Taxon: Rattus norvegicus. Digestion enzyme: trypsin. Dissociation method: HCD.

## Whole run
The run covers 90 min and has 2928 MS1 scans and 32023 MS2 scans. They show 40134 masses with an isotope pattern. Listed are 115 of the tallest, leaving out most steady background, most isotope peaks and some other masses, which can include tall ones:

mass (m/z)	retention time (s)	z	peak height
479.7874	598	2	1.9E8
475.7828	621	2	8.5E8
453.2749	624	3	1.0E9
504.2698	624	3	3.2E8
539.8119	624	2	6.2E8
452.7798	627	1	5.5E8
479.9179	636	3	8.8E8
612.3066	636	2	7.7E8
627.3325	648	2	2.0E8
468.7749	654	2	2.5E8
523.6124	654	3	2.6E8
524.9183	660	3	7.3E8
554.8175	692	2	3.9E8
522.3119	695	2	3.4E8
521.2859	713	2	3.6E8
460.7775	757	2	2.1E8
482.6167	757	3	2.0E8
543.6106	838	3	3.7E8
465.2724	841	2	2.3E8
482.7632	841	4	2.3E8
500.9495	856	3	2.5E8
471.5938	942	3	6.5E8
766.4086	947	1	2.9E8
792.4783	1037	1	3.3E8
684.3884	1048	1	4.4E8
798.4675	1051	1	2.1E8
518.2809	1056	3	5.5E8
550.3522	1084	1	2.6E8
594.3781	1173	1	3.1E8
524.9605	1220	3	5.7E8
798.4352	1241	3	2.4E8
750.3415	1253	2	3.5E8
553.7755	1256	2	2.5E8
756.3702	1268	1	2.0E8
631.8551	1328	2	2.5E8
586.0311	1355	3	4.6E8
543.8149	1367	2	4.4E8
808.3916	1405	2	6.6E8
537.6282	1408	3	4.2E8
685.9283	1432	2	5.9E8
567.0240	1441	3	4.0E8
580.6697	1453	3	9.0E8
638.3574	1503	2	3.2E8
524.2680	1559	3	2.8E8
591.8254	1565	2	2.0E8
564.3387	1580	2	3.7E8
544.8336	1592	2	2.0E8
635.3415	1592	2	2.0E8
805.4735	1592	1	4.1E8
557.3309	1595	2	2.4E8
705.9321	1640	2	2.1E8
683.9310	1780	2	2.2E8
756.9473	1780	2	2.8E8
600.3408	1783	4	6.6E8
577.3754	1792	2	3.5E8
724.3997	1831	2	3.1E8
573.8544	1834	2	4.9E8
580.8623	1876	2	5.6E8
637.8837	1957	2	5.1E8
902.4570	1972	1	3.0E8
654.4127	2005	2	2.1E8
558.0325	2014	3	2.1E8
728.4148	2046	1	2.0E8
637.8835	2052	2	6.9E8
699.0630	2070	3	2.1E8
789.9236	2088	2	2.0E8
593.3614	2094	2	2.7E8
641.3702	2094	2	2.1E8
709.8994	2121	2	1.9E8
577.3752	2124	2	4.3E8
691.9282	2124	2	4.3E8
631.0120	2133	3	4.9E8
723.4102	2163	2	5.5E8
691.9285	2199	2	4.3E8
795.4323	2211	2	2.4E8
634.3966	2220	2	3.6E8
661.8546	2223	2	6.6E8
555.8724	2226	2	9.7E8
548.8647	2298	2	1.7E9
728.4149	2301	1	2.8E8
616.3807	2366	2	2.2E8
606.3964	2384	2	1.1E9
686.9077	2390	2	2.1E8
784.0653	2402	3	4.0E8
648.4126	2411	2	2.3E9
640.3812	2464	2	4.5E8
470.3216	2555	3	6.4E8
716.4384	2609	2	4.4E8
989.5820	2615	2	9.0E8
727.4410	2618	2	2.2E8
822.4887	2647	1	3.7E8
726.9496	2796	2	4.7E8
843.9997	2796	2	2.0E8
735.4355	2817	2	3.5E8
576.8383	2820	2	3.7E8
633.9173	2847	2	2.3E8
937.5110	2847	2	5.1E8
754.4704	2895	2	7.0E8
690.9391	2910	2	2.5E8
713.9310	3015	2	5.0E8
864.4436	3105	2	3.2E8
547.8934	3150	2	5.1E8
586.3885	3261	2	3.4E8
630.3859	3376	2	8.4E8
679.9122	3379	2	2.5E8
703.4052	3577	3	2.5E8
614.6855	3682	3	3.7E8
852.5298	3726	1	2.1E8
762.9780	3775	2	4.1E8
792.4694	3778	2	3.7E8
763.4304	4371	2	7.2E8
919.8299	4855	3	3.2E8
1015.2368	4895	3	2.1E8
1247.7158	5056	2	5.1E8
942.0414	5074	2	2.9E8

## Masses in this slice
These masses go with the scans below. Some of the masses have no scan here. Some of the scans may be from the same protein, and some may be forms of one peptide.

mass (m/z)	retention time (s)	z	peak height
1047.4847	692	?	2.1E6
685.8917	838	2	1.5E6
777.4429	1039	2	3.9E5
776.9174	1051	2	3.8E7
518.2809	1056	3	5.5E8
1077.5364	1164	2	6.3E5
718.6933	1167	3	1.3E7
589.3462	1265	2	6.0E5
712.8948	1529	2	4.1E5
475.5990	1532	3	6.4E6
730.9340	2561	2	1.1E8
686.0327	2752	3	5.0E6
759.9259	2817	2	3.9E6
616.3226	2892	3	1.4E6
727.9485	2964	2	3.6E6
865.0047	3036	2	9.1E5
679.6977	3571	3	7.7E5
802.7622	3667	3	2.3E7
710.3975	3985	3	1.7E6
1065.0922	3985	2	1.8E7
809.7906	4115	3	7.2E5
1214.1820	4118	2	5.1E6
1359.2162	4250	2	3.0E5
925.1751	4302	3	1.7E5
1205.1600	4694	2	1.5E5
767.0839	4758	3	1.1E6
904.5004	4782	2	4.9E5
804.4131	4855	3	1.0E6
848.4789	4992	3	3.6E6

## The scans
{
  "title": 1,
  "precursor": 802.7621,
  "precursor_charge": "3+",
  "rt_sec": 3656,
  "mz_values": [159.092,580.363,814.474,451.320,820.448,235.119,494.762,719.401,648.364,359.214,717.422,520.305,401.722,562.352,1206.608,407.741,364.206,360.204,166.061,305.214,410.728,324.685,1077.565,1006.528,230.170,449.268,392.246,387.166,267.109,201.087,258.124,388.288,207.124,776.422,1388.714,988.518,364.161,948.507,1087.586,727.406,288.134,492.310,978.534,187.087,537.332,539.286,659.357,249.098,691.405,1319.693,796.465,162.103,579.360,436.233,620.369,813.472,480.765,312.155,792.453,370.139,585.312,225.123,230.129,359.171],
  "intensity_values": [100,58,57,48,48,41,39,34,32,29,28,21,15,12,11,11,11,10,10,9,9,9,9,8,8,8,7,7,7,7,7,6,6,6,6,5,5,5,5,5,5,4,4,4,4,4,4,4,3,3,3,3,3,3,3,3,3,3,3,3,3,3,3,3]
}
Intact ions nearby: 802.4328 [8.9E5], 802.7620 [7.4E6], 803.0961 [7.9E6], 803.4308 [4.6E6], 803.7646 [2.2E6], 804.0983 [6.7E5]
Candidate sequences: {"[TMTpro]-SGAQATWAELSWPHEK[TMTpro]": "99%"}
Labelled peaks:
ion	m/z
y1	451.320
y2	580.363
y3	717.422
y3^2	359.214
y4	814.474
y4^2	407.741
y6	1087.586
b1	392.246
b2	449.268
b3	520.305
b4	648.364
b5	719.401
b6	820.448
b7	1006.528
b8	1077.565
b9	1206.608
b10	1319.693
y2-H2O	562.352
y4-H2O	796.465
b7-H2O	988.518
b11-H2O	1388.714
a3	492.310
a4	620.369
a5	691.405
a6	792.453
a7	978.534
internal-AE	201.087
internal-PH-CO	207.124
internal-WA-CO	230.129
internal-PH	235.119
internal-HE-H2O	249.098
internal-WA	258.124
internal-HE	267.109
internal-TW	288.134
internal-ATW	359.171
internal-PHE	364.161
internal-WAE	387.166
immonium W	159.092
cleaved tag	305.214

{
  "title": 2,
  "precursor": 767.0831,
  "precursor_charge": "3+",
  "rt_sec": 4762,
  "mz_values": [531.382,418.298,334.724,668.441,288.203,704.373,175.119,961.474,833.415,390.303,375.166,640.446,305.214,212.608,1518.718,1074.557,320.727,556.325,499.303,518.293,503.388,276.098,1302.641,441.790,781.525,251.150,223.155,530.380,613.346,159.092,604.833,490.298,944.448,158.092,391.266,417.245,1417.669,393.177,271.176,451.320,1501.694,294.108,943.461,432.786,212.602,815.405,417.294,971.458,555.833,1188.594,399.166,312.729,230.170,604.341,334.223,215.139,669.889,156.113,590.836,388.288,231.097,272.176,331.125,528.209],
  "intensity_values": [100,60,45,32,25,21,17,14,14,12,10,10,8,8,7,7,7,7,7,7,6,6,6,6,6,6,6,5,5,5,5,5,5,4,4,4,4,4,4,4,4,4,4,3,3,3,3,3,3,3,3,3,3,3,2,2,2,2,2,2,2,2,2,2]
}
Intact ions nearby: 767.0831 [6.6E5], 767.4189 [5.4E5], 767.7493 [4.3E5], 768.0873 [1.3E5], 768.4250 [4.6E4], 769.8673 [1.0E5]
Candidate sequences: {"[TMTpro]-LLHITDNNLQEWTEIR": "99%"}
Labelled peaks:
ion	m/z
y1	175.119
y2	288.203
y3	417.245
y4	518.293
y5	704.373
y6	833.415
y7	961.474
y8	1074.557
y9	1188.594
y10	1302.641
y11	1417.669
y12	1518.718
b1	418.298
b2	531.382
b3	668.441
b3^2	334.724
b4	781.525
b4^2	391.266
b5^2	441.790
b6^2	499.303
b7^2	556.325
b8^2	613.346
b9^2	669.889
y1-NH3	158.092
y2-NH3	271.176
y6-H2O	815.405
y7-H2O	943.461
y7-NH3	944.448
y12-NH3	1501.694
b5-H2O^2	432.786
b6-H2O^2	490.298
b8-H2O^2	604.341
b8-NH3^2	604.833
a1	390.303
a2	503.388
a3	640.446
internal-IT	215.139
internal-LH-CO	223.155
internal-TE	231.097
internal-LH	251.150
internal-TDN	331.125
immonium W	159.092
cleaved tag	305.214

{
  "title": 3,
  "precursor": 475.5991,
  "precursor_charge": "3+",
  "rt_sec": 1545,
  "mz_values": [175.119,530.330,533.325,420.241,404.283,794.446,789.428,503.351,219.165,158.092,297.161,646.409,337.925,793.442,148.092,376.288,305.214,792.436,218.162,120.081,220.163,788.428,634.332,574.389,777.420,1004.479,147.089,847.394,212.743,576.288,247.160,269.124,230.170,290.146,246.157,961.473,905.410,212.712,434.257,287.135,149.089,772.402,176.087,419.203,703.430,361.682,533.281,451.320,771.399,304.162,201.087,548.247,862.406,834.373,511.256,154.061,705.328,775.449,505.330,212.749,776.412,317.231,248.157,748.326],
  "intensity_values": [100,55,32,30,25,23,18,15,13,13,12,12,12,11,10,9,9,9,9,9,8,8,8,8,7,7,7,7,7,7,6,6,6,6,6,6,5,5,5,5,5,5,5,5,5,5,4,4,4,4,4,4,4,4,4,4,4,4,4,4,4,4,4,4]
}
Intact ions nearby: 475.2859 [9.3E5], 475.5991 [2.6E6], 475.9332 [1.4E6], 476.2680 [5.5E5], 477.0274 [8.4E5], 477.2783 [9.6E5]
Candidate sequences: {"[TMTpro]-VVAEEFRDR": "99%"}
Labelled peaks:
ion	m/z
y1	175.119
y2	290.146
y4^2	297.161
y5^2	361.682
y8^2	511.256
b1	404.283
b2	503.351
b3	574.389
b4	703.430
y1-NH3	158.092
y4-NH3	576.288
y5-NH3	705.328
y6-NH3	834.373
y7-NH3	905.410
y8-NH3	1004.479
a1	376.288
internal-FRD	419.203
internal-EFRD	548.247
immonium F	120.081
cleaved tag	305.214

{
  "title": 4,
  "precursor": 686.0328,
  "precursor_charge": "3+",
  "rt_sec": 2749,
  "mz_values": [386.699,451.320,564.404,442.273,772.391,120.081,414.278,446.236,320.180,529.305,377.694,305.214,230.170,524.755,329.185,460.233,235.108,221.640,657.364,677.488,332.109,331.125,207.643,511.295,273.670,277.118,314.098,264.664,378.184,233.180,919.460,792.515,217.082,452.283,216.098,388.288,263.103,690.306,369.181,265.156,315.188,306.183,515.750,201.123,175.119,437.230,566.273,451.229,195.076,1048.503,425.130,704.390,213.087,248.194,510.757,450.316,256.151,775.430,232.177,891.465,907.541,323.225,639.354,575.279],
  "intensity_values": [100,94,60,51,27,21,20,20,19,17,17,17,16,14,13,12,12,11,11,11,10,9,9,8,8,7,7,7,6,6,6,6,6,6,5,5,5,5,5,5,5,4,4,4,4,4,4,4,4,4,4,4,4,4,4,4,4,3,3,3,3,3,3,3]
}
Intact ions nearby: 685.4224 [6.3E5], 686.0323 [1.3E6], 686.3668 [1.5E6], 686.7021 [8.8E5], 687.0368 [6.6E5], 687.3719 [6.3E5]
Candidate sequences: {"[TMTpro]-HSQDFETDDLLK[TMTpro]": "99%"}
Labelled peaks:
ion	m/z
y1	451.320
y2	564.404
y3	677.488
y4	792.515
y5	907.541
b1	442.273
b1^2	221.640
b2	529.305
b2^2	265.156
b3	657.364
b3^2	329.185
b4	772.391
b4^2	386.699
b5	919.460
b5^2	460.233
b6	1048.503
b6^2	524.755
b7^2	575.279
b9^2	690.306
b2-H2O	511.295
b2-H2O^2	256.151
b3-H2O	639.354
b3-H2O^2	320.180
b4-H2O^2	377.694
b4-NH3^2	378.184
b5-H2O^2	451.229
b6-H2O^2	515.750
b7-H2O^2	566.273
a1	414.278
a5	891.465
internal-SQ	216.098
internal-TD	217.082
internal-DF-CO	235.108
internal-DF	263.103
internal-FE	277.118
internal-TDD-H2O	314.098
internal-SQD	331.125
internal-TDD	332.109
immonium F	120.081
cleaved tag	305.214

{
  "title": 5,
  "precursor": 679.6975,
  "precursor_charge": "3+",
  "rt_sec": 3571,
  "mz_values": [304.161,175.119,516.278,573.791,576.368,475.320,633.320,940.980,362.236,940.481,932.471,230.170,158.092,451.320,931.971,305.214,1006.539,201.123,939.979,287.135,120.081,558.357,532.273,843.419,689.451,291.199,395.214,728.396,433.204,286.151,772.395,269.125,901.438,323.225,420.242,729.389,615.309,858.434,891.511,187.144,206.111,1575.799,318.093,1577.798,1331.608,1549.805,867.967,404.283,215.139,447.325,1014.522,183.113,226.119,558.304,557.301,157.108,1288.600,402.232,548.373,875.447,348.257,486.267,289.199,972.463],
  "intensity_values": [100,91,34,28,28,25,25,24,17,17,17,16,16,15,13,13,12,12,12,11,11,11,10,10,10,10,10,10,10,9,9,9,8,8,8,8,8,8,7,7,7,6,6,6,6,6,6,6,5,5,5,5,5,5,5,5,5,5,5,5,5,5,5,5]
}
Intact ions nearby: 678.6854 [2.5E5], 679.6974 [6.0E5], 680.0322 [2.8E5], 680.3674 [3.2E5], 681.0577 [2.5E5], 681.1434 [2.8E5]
Candidate sequences: {"[TMTpro]-GLTLSDDLERTVEER": "99%"}
Labelled peaks:
ion	m/z
y1	175.119
y2	304.161
y3	433.204
y4	532.273
y5	633.320
y6^2	395.214
y8^2	516.278
y9^2	573.791
b1	362.236
b2	475.320
b3	576.368
b4	689.451
b6	891.511
b7	1006.539
y1-H2O	157.108
y1-NH3	158.092
y2-H2O	286.151
y2-NH3	287.135
y5-H2O	615.309
y6-NH3	772.395
y7-NH3	901.438
y8-NH3	1014.522
y11-NH3	1331.608
b3-H2O	558.357
a2	447.325
a3	548.373
internal-LS-H2O	183.113
internal-LT-CO	187.144
internal-LS	201.123
internal-LT	215.139
internal-SDD	318.093
internal-ERTV	486.267
cleaved tag	305.214

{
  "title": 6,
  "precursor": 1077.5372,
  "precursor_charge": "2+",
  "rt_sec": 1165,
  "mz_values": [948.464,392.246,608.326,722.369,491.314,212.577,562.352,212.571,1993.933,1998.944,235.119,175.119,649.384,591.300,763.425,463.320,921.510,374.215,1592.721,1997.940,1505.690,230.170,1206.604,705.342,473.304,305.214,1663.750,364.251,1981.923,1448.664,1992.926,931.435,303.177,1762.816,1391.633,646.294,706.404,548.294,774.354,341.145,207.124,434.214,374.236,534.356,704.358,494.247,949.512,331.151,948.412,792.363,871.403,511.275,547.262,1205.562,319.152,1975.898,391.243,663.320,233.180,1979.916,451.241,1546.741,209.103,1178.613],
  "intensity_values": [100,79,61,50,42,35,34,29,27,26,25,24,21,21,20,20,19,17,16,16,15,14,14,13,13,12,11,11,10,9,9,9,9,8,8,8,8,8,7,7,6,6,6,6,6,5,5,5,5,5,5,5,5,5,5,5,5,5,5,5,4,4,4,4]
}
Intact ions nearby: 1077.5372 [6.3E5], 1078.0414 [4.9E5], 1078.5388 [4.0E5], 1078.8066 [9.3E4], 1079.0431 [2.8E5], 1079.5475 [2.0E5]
Candidate sequences: {"[TMTpro]-SVASGGWQEPENPHAQR": "99%"}
Labelled peaks:
ion	m/z
y1	175.119
y2	303.177
y3	374.215
y4	511.275
y5	608.326
y6	722.369
y8	948.464
y10	1205.562
y11	1391.633
y12	1448.664
y13	1505.690
y14	1592.721
y15	1663.750
y16	1762.816
b1	392.246
b2	491.314
b3	562.352
b4	649.384
b5	706.404
b6	763.425
b7	949.512
b9	1206.604
b12	1546.741
y4-NH3	494.247
y5-NH3	591.300
y6-NH3	705.342
y8-NH3	931.435
b2-H2O	473.304
a1	364.251
a2	463.320
a3	534.356
a7	921.510
a9	1178.613
internal-PH-CO	207.124
internal-HA	209.103
internal-PH	235.119
internal-PEN	341.145
internal-PHAQ	434.214
internal-PENPHA	646.294
cleaved tag	305.214

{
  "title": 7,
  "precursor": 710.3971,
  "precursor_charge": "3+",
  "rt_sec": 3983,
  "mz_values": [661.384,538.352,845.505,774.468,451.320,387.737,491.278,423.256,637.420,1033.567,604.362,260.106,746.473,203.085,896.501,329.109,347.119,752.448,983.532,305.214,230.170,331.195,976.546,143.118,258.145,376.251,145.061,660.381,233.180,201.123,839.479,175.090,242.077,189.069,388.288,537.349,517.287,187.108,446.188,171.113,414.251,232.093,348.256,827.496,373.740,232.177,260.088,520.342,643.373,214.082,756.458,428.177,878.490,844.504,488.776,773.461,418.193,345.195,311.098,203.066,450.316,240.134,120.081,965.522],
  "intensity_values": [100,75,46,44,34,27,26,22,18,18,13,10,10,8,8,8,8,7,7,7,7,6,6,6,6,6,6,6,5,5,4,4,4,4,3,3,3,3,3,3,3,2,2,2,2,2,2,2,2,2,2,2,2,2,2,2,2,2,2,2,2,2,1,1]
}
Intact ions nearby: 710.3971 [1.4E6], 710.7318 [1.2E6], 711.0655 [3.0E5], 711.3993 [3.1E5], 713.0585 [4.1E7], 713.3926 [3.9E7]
Candidate sequences: {"[TMTpro]-ADIGIAMGISGSDVSK[TMTpro]": "99%"}
Labelled peaks:
ion	m/z
y1	451.320
y2	538.352
y3	637.420
y4	752.448
y5	839.479
y6	896.501
y7	983.532
b1	376.251
b2	491.278
b3	604.362
b4	661.384
b5	774.468
b6	845.505
b7	976.546
b8	1033.567
y2-H2O	520.342
y6-H2O	878.490
y7-H2O	965.522
b4-H2O	643.373
b5-H2O	756.458
b6-H2O	827.496
a1	348.256
a5	746.473
internal-IG-CO	143.118
internal-SG	145.061
internal-IG	171.113
internal-AM-CO	175.090
internal-VS	187.108
internal-MG	189.069
internal-IS	201.123
internal-SD	203.066
internal-AM	203.085
internal-SGS-H2O	214.082
internal-SGS	232.093
internal-GIS-H2O	240.134
internal-GSD-H2O	242.077
internal-GIS	258.145
internal-GSD	260.088
internal-AMG	260.106
internal-SGSD	347.119
cleaved tag	305.214

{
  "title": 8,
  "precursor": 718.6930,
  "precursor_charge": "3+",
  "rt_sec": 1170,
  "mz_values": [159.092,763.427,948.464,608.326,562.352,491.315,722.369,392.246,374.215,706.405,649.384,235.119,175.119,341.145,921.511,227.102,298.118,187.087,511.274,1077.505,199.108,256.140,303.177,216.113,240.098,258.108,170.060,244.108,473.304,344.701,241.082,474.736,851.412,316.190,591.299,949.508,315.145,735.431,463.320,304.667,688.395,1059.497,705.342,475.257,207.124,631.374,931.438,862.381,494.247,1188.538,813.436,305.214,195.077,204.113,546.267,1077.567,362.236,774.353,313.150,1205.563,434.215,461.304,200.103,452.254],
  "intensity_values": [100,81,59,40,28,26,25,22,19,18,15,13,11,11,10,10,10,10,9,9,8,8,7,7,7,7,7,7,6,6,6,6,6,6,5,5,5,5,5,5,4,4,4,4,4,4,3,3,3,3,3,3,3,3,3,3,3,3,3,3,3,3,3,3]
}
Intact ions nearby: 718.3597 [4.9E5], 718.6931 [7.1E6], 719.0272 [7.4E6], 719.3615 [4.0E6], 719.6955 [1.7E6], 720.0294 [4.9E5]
Same neutral mass as scan 6, at another charge and at about the same time. Recurring here: that scan's y1, y2, y3, y4, y5, y6, y8 and y10.
Candidate sequences: {"[TMTpro]-SVASGGWQEPENPHAQR": "99%"}
Labelled peaks:
ion	m/z
y1	175.119
y2	303.177
y3	374.215
y4	511.274
y4^2	256.140
y5	608.326
y5^2	304.667
y6	722.369
y7	851.412
y8	948.464
y8^2	474.736
y9	1077.505
y10	1205.563
b1	392.246
b2	491.315
b3	562.352
b4	649.384
b5	706.405
b6	763.427
b7	949.508
b8	1077.567
y4-NH3	494.247
y5-NH3	591.299
y6-NH3	705.342
y8-NH3	931.438
y9-H2O	1059.497
y10-NH3	1188.538
b2-H2O	473.304
b4-H2O	631.374
b5-H2O	688.395
a2	463.320
a6	735.431
a7	921.511
internal-EP-CO	199.108
internal-AQ	200.103
internal-PH-CO	207.124
internal-GW-CO	216.113
internal-EP	227.102
internal-PH	235.119
internal-QE-H2O	240.098
internal-GW	244.108
internal-QE	258.108
internal-WQ	315.145
internal-PEN	341.145
internal-PHAQ	434.215
immonium W	159.092
cleaved tag	305.214

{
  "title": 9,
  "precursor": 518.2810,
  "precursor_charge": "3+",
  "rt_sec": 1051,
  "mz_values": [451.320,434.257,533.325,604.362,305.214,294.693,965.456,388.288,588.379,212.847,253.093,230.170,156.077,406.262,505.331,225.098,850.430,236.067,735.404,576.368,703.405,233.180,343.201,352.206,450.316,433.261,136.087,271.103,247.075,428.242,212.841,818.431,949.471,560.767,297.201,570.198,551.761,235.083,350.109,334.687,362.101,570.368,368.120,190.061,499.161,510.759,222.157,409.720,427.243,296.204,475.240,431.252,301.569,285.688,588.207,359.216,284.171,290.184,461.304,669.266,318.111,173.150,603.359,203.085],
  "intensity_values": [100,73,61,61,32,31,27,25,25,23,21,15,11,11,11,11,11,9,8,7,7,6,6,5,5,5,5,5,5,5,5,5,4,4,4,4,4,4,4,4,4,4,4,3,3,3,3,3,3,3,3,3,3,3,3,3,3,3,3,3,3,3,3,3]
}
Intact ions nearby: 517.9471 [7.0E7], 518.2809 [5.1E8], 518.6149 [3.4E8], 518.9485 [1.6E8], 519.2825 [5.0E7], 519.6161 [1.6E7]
Candidate sequences: {"[TMTpro]-EVAMDDHK[TMTpro]": "99%"}
Labelled peaks:
ion	m/z
y1	451.320
y2	588.379
y2^2	294.693
y3	703.405
y3^2	352.206
y4	818.431
y4^2	409.720
y5	949.471
y5^2	475.240
y6^2	510.759
b1	434.257
b2	533.325
b3	604.362
b4	735.404
b5	850.430
b6	965.456
b7^2	551.761
y2-H2O	570.368
y3-H2O^2	343.201
a1	406.262
a2	505.331
a3	576.368
internal-AM	203.085
internal-DH-CO	225.098
internal-MD	247.075
internal-DH	253.093
internal-AMD	318.111
internal-MDD	362.101
internal-DDH	368.120
internal-MDDH	499.161
cleaved tag	305.214

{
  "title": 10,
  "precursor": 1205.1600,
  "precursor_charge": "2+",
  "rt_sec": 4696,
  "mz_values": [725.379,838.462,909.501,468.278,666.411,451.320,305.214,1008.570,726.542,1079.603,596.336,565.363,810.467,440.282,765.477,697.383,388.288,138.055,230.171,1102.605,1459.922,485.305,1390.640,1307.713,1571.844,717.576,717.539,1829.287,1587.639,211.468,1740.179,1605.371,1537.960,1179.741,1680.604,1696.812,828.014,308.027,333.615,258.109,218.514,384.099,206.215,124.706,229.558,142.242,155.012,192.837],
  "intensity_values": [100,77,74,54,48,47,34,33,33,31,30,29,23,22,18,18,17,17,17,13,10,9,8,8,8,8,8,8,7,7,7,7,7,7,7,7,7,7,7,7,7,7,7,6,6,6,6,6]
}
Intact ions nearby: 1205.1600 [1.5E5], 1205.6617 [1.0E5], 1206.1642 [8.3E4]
Candidate sequences: {"[TMTpro]-YQELAVALDSSYVTNK[TMTpro]": "99%"}
Labelled peaks:
ion	m/z
y1	451.320
y2	565.363
y3	666.411
y4	765.477
y7	1102.605
b1	468.278
b2	596.336
b3	725.379
b4	838.462
b5	909.501
b6	1008.570
b7	1079.603
b9	1307.713
a1	440.282
a3	697.383
a4	810.467
internal-QE	258.109
cleaved tag	305.214

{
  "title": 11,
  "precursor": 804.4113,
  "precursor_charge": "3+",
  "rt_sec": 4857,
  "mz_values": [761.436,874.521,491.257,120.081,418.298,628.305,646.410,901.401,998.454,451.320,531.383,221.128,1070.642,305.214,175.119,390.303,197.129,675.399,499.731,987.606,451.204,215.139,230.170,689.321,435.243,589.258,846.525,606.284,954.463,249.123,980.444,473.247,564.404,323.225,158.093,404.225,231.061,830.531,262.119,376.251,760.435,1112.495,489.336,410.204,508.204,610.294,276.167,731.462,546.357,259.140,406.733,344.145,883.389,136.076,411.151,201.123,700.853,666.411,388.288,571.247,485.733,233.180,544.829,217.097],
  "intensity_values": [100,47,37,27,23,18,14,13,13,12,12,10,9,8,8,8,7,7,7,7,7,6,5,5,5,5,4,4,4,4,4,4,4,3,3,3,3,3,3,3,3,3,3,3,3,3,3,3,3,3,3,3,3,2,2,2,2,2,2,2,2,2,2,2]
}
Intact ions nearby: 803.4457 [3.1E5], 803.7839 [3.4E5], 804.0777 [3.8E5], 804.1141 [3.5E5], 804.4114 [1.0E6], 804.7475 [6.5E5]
Candidate sequences: {"[TMTpro]-LLDDIITFNPPDM[Oxidation]DSQTR": "95%"}
Labelled peaks:
ion	m/z
y1	175.119
y2	276.167
y3	404.225
y4	491.257
y5	606.284
b1	418.298
b2	531.383
b3	646.410
b4	761.436
b5	874.521
b6	987.606
y1-NH3	158.093
y2-NH3	259.140
y4-H2O	473.247
y5-NH3	589.258
y6-CH4SO	689.321
y8-CH4SO	901.401
y9-CH4SO	998.454
y10-CH4SO	1112.495
b7-H2O	1070.642
a1	390.303
a5	846.525
internal-IT-H2O	197.129
internal-IT	215.139
internal-TF-CO	221.128
internal-DD	231.061
internal-TF	249.123
internal-FN	262.119
internal-LDD	344.145
immonium F	120.081
cleaved tag	305.214

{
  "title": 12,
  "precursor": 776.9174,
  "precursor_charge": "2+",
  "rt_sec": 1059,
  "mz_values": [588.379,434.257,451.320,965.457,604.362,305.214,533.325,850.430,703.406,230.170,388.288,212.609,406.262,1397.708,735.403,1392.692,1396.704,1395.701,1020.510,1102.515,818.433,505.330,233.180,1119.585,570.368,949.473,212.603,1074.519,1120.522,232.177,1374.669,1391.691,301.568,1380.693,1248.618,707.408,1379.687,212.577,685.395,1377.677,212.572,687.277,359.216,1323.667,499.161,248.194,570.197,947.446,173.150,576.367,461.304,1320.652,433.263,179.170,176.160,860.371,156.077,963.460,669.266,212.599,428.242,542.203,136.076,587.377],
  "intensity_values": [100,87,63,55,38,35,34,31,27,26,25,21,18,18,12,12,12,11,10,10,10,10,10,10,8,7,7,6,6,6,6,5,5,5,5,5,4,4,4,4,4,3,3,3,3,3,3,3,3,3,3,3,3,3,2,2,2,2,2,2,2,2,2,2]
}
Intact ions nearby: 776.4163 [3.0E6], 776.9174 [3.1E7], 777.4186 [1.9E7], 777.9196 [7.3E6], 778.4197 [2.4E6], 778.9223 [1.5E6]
Same neutral mass as scan 9, in a different charge state and at about the same time. The peaks in common include scan 9's b4, b5, b6, y1, y2, y3, y4 and y5.
Candidate sequences: {"[TMTpro]-EVAMDDHK[TMTpro]": "99%"}
Labelled peaks:
ion	m/z
y1	451.320
y2	588.379
y3	703.406
y4	818.433
y5	949.473
y6	1020.510
y7	1119.585
b1	434.257
b2	533.325
b3	604.362
b4	735.403
b5	850.430
b6	965.457
b7	1102.515
y2-H2O	570.368
y3-H2O	685.395
b6-H2O	947.446
a1	406.262
a2	505.330
a3	576.367
a4	707.408
a7	1074.519
internal-MDDH	499.161
cleaved tag	305.214

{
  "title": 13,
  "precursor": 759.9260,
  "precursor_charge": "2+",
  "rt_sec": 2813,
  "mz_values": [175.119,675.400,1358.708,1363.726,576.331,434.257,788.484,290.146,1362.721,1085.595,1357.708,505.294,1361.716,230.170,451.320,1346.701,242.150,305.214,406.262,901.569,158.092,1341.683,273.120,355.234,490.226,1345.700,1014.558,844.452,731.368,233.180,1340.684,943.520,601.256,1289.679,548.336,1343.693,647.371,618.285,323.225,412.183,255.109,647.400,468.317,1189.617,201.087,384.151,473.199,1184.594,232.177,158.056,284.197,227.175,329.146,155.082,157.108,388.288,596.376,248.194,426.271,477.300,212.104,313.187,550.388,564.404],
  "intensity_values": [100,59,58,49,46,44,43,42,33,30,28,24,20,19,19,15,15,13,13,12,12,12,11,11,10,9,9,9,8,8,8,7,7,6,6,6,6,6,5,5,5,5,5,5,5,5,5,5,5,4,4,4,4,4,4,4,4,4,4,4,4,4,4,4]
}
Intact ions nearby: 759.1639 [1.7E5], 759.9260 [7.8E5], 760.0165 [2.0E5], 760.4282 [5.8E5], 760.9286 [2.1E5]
Candidate sequences: {"[TMTpro]-EAAVLLQAEDR": "99%"}
Labelled peaks:
ion	m/z
y1	175.119
y2	290.146
y4	490.226
y5	618.285
y6	731.368
y7	844.452
y8	943.520
y9	1014.558
y10	1085.595
b1	434.257
b2	505.294
b3	576.331
b4	675.400
b5	788.484
b6	901.569
y1-H2O	157.108
y1-NH3	158.092
y2-NH3	273.120
y4-NH3	473.199
y5-NH3	601.256
a1	406.262
a2	477.300
a3	548.336
a4	647.400
internal-AE	201.087
internal-LL	227.175
internal-LQ	242.150
internal-AVL	284.197
internal-LQA	313.187
internal-QAE	329.146
internal-LLQ	355.234
internal-LLQA	426.271
cleaved tag	305.214

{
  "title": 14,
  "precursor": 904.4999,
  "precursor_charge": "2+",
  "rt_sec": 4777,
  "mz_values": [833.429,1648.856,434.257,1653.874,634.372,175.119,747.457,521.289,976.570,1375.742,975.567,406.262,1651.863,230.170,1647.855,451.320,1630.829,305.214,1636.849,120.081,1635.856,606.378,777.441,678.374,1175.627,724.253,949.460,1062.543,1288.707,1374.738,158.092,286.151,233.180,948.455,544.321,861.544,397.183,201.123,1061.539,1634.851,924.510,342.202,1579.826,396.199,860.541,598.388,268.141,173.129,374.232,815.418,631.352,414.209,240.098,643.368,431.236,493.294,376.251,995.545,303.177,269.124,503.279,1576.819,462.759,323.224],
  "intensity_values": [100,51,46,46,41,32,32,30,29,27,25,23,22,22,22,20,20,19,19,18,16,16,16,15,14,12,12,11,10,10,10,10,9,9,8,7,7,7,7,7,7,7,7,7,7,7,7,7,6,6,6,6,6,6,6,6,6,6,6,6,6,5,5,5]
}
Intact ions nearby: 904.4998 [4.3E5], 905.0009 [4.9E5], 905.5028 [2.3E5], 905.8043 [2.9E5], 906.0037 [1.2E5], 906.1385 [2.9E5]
Candidate sequences: {"[TMTpro]-ESLLLDMASLQQR": "99%"}
Labelled peaks:
ion	m/z
y1	175.119
y2	303.177
y3	431.236
y4	544.321
y5	631.352
y7	833.429
y8	948.455
y9	1061.539
y12	1374.738
b1	434.257
b2	521.289
b3	634.372
b4	747.457
b5	860.541
b6	975.567
y1-NH3	158.092
y2-NH3	286.151
y3-NH3	414.209
y7-H2O	815.418
b2-H2O	503.279
a1	406.262
a2	493.294
a3	606.378
internal-SL-CO	173.129
internal-SL	201.123
internal-LLD	342.202
cleaved tag	305.214
b6 13C	976.570

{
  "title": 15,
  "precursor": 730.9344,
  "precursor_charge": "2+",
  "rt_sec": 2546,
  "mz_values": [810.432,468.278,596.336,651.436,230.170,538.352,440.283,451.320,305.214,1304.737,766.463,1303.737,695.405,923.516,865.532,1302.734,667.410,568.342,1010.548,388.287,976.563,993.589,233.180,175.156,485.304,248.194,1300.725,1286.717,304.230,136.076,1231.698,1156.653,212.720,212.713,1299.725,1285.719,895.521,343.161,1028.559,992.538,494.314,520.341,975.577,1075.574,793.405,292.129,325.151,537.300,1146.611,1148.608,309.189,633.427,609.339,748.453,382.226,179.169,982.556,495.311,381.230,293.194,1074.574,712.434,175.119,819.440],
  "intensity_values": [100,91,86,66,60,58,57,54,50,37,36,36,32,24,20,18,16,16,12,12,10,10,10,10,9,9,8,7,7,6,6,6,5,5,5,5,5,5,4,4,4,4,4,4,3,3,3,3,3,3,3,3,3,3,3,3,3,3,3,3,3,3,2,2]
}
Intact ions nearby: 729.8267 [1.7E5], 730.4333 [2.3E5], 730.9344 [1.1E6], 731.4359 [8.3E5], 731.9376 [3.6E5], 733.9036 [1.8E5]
Candidate sequences: {"[TMTpro]-YQVDLSK[TMTpro]": "99%"}
Labelled peaks:
ion	m/z
y1	451.320
y2	538.352
y3	651.436
y4	766.463
y5	865.532
y6	993.589
b1	468.278
b2	596.336
b3	695.405
b4	810.432
b5	923.516
b6	1010.548
y2-H2O	520.341
y3-H2O	633.427
y4-H2O	748.453
y6-H2O	975.577
y6-NH3	976.563
b4-NH3	793.405
b6-H2O	992.538
a1	440.283
a2	568.342
a3	667.410
a5	895.521
a6	982.556
internal-QVD	343.161
immonium Y	136.076
cleaved tag	305.214

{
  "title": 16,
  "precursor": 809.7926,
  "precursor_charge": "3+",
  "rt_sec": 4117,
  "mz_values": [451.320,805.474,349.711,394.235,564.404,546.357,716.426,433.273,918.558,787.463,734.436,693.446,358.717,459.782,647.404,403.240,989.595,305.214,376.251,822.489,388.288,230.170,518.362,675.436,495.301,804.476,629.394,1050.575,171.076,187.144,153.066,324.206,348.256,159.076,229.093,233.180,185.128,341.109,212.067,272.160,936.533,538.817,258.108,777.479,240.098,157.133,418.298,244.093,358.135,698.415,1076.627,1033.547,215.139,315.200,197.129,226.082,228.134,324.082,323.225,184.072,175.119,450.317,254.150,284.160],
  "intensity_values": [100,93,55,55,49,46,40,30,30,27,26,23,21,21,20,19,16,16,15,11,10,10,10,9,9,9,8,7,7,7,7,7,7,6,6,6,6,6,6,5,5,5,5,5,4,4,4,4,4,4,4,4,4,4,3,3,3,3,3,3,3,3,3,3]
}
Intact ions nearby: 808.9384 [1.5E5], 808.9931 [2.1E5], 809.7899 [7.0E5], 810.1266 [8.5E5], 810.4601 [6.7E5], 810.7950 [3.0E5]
Candidate sequences: {"[TMTpro]-AGITSALASSTLNNEELK[TMTpro]": "99%"}
Labelled peaks:
ion	m/z
y1	451.320
y2	564.404
y3	693.446
y4	822.489
y5	936.533
y6	1050.575
b1	376.251
b2	433.273
b3	546.357
b4	647.404
b5	734.436
b6	805.474
b7	918.558
b8	989.595
b9	1076.627
y3-H2O	675.436
y4-H2O	804.476
y6-NH3	1033.547
b4-H2O	629.394
b5-H2O	716.426
b6-H2O	787.463
a1	348.256
a3	518.362
a6	777.479
internal-AL-CO	157.133
internal-SA	159.076
internal-AL	185.128
internal-IT-CO	187.144
internal-IT-H2O	197.129
internal-IT	215.139
internal-NE-H2O	226.082
internal-LN	228.134
internal-NN	229.093
internal-NE	244.093
internal-GIT-H2O	254.150
internal-GIT	272.160
internal-NNE	358.135
cleaved tag	305.214

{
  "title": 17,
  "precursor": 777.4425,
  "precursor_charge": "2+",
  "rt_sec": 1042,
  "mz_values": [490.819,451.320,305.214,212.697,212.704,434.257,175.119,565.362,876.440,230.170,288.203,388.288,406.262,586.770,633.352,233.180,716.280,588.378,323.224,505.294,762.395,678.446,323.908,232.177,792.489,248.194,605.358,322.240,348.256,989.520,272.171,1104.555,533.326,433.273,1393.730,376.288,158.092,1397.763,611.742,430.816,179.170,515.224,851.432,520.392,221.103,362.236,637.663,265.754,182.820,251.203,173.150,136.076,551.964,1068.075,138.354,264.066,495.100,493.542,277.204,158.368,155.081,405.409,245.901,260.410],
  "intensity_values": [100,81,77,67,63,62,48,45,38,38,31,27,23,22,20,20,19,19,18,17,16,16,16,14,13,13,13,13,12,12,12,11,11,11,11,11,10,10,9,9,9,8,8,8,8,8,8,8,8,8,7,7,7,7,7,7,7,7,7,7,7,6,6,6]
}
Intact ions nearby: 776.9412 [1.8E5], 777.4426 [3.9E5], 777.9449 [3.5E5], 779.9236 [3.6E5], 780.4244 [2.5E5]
Candidate sequences: {"[TMTpro]-EAQENINK[TMTpro]": "95%"}
Labelled peaks:
ion	m/z
y1	451.320
y2	565.362
y3	678.446
y4	792.489
b1	434.257
b2	505.294
b3	633.352
b4	762.395
b5	876.440
b6	989.520
a1	406.262
a3	605.358
cleaved tag	305.214

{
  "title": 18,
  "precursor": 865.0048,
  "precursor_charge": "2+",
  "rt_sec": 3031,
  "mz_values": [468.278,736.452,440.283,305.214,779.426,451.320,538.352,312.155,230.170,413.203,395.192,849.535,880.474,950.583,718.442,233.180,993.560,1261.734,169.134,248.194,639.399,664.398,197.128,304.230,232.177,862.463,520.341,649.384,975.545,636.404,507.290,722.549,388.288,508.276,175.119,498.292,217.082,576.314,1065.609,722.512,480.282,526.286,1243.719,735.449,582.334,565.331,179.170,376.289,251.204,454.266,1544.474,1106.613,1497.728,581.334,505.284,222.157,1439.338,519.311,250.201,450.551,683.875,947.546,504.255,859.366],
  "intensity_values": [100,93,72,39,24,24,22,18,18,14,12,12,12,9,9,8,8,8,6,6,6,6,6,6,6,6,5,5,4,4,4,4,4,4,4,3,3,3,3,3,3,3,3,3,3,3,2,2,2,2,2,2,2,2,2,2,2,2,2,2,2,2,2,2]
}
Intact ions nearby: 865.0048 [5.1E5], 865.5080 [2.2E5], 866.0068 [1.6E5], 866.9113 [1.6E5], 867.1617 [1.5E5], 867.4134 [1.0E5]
Candidate sequences: {"[TMTpro]-YPVDTLPTSK[TMTpro]": "99%"}
Labelled peaks:
ion	m/z
y1	451.320
y2	538.352
y3	639.399
y4	736.452
y5	849.535
y6	950.583
y7	1065.609
y9	1261.734
b1	468.278
b2	565.331
b3	664.398
b4	779.426
b5	880.474
b6	993.560
y2-H2O	520.341
y4-H2O	718.442
y9-H2O	1243.719
b5-H2O	862.463
b6-H2O	975.545
a1	440.283
a3	636.404
internal-PV-CO	169.134
internal-PV	197.128
internal-DT	217.082
internal-PVD	312.155
internal-PVDT	413.203
internal-PVDTL	526.286
cleaved tag	305.214

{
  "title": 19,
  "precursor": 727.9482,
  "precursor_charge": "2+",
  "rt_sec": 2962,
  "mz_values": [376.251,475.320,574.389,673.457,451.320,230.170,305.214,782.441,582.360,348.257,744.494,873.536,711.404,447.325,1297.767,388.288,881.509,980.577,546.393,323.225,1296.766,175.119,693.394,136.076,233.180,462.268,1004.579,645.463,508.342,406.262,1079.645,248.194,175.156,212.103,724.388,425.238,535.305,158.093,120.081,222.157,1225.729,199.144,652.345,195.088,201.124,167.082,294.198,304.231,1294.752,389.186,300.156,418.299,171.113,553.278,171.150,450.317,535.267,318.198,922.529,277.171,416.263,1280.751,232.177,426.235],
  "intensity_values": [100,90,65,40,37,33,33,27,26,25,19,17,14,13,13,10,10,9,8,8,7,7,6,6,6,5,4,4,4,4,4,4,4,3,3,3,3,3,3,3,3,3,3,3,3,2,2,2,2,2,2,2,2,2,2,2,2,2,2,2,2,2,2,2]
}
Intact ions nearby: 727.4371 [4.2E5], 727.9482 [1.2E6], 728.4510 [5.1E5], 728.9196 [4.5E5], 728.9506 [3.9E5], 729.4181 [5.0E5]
Candidate sequences: {"[TMTpro]-AVVVAEMK[TMTpro]": "99%"}
Labelled peaks:
ion	m/z
y1	451.320
y2	582.360
y3	711.404
y4	782.441
y5	881.509
y6	980.577
y7	1079.645
b1	376.251
b2	475.320
b3	574.389
b4	673.457
b5	744.494
b6	873.536
b7	1004.579
y3-H2O	693.394
a1	348.257
a2	447.325
a3	546.393
a4	645.463
internal-VA	171.113
internal-VV-CO	171.150
internal-VV	199.144
internal-VAE	300.156
cleaved tag	305.214

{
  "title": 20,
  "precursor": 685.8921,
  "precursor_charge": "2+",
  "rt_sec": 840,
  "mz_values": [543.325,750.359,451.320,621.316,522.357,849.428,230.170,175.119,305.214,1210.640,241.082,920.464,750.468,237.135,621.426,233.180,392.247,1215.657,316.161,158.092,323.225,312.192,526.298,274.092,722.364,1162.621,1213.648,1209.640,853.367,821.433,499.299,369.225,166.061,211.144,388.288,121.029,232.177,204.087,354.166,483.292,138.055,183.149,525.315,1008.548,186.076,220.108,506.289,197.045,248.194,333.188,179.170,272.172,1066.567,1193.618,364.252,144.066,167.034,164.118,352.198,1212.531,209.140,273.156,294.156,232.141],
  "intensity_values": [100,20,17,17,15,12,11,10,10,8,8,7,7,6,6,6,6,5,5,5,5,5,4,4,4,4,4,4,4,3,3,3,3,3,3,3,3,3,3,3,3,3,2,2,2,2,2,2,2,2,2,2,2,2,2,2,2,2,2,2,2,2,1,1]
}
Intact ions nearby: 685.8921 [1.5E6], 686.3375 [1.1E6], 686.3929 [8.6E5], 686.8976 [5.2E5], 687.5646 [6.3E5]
Candidate sequences: {"[TMTpro]-SNDEVAK[TMTpro]": "99%"}
Labelled peaks:
ion	m/z
y1	451.320
y2	522.357
y3	621.426
y4	750.468
b1	392.247
b2	506.289
b3	621.316
b4	750.359
b5	849.428
b6	920.464
a1	364.252
a4	722.364
a5	821.433
cleaved tag	305.214

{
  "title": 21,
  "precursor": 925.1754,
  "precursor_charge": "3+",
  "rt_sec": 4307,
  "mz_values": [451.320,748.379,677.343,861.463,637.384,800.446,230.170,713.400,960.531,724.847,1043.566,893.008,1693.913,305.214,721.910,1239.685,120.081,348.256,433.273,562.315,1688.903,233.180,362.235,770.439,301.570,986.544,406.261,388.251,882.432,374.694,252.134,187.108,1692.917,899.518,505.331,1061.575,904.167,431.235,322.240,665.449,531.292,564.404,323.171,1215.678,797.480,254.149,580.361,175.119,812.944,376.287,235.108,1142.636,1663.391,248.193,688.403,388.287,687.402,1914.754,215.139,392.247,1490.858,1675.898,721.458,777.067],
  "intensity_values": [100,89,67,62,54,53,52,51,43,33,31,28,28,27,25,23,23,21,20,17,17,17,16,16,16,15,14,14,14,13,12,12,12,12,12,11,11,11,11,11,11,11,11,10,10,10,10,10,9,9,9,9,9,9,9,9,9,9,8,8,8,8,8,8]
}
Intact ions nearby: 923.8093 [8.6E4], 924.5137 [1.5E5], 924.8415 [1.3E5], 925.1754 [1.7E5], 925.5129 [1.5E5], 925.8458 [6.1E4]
Candidate sequences: {"[TMTpro]-GAEDALVTLNM[Oxidation]VPGVSVYGEK[TMTpro]": "90%"}
Labelled peaks:
ion	m/z
y1	451.320
y2	580.361
y3	637.384
y4	800.446
y5	899.518
y6	986.544
y8	1142.636
y9	1239.685
b1	362.235
b2	433.273
b3	562.315
b4	677.343
b5	748.379
b6	861.463
b7	960.531
b8	1061.575
b8-H2O	1043.566
internal-VS	187.108
internal-TL	215.139
internal-VPG	254.149
cleaved tag	305.214

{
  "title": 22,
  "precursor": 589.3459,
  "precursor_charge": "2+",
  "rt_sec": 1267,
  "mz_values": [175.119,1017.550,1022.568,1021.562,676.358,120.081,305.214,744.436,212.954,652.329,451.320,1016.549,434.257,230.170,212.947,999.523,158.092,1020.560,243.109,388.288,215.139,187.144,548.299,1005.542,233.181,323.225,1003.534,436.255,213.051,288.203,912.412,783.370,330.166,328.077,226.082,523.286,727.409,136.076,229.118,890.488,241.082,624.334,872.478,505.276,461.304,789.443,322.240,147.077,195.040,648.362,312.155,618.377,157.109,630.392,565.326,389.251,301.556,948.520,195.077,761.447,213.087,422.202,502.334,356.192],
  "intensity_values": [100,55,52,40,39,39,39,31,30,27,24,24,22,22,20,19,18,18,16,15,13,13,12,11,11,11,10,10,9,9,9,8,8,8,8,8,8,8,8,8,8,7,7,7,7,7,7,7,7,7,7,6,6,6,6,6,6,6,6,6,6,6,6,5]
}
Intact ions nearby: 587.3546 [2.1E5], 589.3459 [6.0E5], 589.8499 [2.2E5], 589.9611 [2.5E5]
Candidate sequences: {"[TMTpro]-ENQITIR": "99%"}
Labelled peaks:
ion	m/z
y1	175.119
y2	288.203
y3	389.251
y4	502.334
y5	630.392
y6	744.436
b1	434.257
b2	548.299
b3	676.358
b4	789.443
b5	890.488
y1-H2O	157.109
y1-NH3	158.092
y6-NH3	727.409
b5-H2O	872.478
a3	648.362
a4	761.447
internal-NQI	356.192
cleaved tag	305.214

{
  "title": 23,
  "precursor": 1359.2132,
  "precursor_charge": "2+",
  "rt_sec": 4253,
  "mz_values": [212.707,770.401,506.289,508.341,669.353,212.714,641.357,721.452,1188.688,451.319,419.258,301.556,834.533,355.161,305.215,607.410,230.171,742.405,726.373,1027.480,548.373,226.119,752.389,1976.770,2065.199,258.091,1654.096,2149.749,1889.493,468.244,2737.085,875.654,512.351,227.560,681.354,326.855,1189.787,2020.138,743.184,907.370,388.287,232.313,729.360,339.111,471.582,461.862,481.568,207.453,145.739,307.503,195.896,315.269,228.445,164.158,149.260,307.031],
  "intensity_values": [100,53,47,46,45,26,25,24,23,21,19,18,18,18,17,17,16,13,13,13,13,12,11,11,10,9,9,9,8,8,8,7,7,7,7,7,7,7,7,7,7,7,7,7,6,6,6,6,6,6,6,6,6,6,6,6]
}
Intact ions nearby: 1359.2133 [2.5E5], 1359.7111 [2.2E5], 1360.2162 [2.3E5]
Candidate sequences: {"[TMTpro]-NSYTPC[Carbamidomethyl]LNQFPQELNVGK[TMTpro]": "99%"}
Labelled peaks:
ion	m/z
y1	451.319
y2	508.341
y3	607.410
y4	721.452
y5	834.533
y8	1188.688
b1	419.258
b2	506.289
b3	669.353
b4	770.401
b6	1027.480
b4-H2O	752.389
a3	641.357
a4	742.405
internal-PQ	226.119
internal-PC[Carbamidomethyl]	258.091
internal-PQE	355.161
internal-PQEL	468.244
internal-PQELNV	681.354
cleaved tag	305.215

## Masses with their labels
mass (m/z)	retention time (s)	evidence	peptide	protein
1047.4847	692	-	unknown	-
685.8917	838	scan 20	[TMTpro]-SNDEVAK[TMTpro]	Unc13a
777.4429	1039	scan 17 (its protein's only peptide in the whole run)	[TMTpro]-EAQENINK[TMTpro]	LINE-1 retrotransposable element ORF1 protein (Q6TXJ1) (rests on one peptide)
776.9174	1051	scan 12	[TMTpro]-EVAMDDHK[TMTpro]	Atp1a2
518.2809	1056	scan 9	[TMTpro]-EVAMDDHK[TMTpro]	Atp1a2
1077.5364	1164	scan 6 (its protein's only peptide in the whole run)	[TMTpro]-SVASGGWQEPENPHAQR	Dctn4 (rests on one peptide)
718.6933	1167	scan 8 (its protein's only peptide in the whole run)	[TMTpro]-SVASGGWQEPENPHAQR	Dctn4 (rests on one peptide)
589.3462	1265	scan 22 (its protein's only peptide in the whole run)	[TMTpro]-ENQITIR	Tef (rests on one peptide)
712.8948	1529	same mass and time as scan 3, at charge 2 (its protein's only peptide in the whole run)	[TMTpro]-VVAEEFRDR	Apoa1 (rests on one peptide)
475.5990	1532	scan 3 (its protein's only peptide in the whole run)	[TMTpro]-VVAEEFRDR	Apoa1 (rests on one peptide)
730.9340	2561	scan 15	[TMTpro]-YQVDLSK[TMTpro]	Atp1a2
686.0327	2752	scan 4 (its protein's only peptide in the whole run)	[TMTpro]-HSQDFETDDLLK[TMTpro]	Rasgrf1 (rests on one peptide)
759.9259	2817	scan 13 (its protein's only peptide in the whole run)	[TMTpro]-EAAVLLQAEDR	Mlycd (rests on one peptide)
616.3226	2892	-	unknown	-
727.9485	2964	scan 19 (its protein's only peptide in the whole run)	[TMTpro]-AVVVAEMK[TMTpro]	Asl (rests on one peptide)
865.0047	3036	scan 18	[TMTpro]-YPVDTLPTSK[TMTpro]	Lclat1
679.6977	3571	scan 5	[TMTpro]-GLTLSDDLERTVEER	Eif5
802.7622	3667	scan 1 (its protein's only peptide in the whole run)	[TMTpro]-SGAQATWAELSWPHEK[TMTpro]	Hpx (rests on one peptide)
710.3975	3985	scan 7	[TMTpro]-ADIGIAMGISGSDVSK[TMTpro]	Atp1a2
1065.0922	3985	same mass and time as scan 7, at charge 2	[TMTpro]-ADIGIAMGISGSDVSK[TMTpro]	Atp1a2
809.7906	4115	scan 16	[TMTpro]-AGITSALASSTLNNEELK[TMTpro]	Unc13a
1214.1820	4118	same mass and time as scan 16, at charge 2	[TMTpro]-AGITSALASSTLNNEELK[TMTpro]	Unc13a
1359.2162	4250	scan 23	[TMTpro]-NSYTPC[Carbamidomethyl]LNQFPQELNVGK[TMTpro]	Unc13a
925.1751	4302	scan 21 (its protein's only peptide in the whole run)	[TMTpro]-GAEDALVTLNM[Oxidation]VPGVSVYGEK[TMTpro]	Fbll1 (rests on one peptide)
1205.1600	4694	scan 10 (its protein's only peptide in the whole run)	[TMTpro]-YQELAVALDSSYVTNK[TMTpro]	Golga2 (rests on one peptide)
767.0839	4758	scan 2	[TMTpro]-LLHITDNNLQEWTEIR	Tbcel
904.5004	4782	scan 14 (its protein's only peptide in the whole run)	[TMTpro]-ESLLLDMASLQQR	Clstn3 (rests on one peptide)
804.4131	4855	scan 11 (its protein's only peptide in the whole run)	[TMTpro]-LLDDIITFNPPDM[Oxidation]DSQTR	Epg5 (rests on one peptide)
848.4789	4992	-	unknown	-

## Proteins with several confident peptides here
- Scans 7, 9, 12 and 15: 3 peptides of Sodium/potassium-transporting ATPase subunit alpha-2 (Atp1a2, P06686). These scans cover residues 36-43, 53-59 and 725-740 of its 1020 residues.
- Scans 16, 20 and 23: 3 peptides of Protein unc-13 homolog A (Unc13a, Q62768). These scans cover residues 529-546, 1077-1094 and 1708-1714 of its 1735 residues.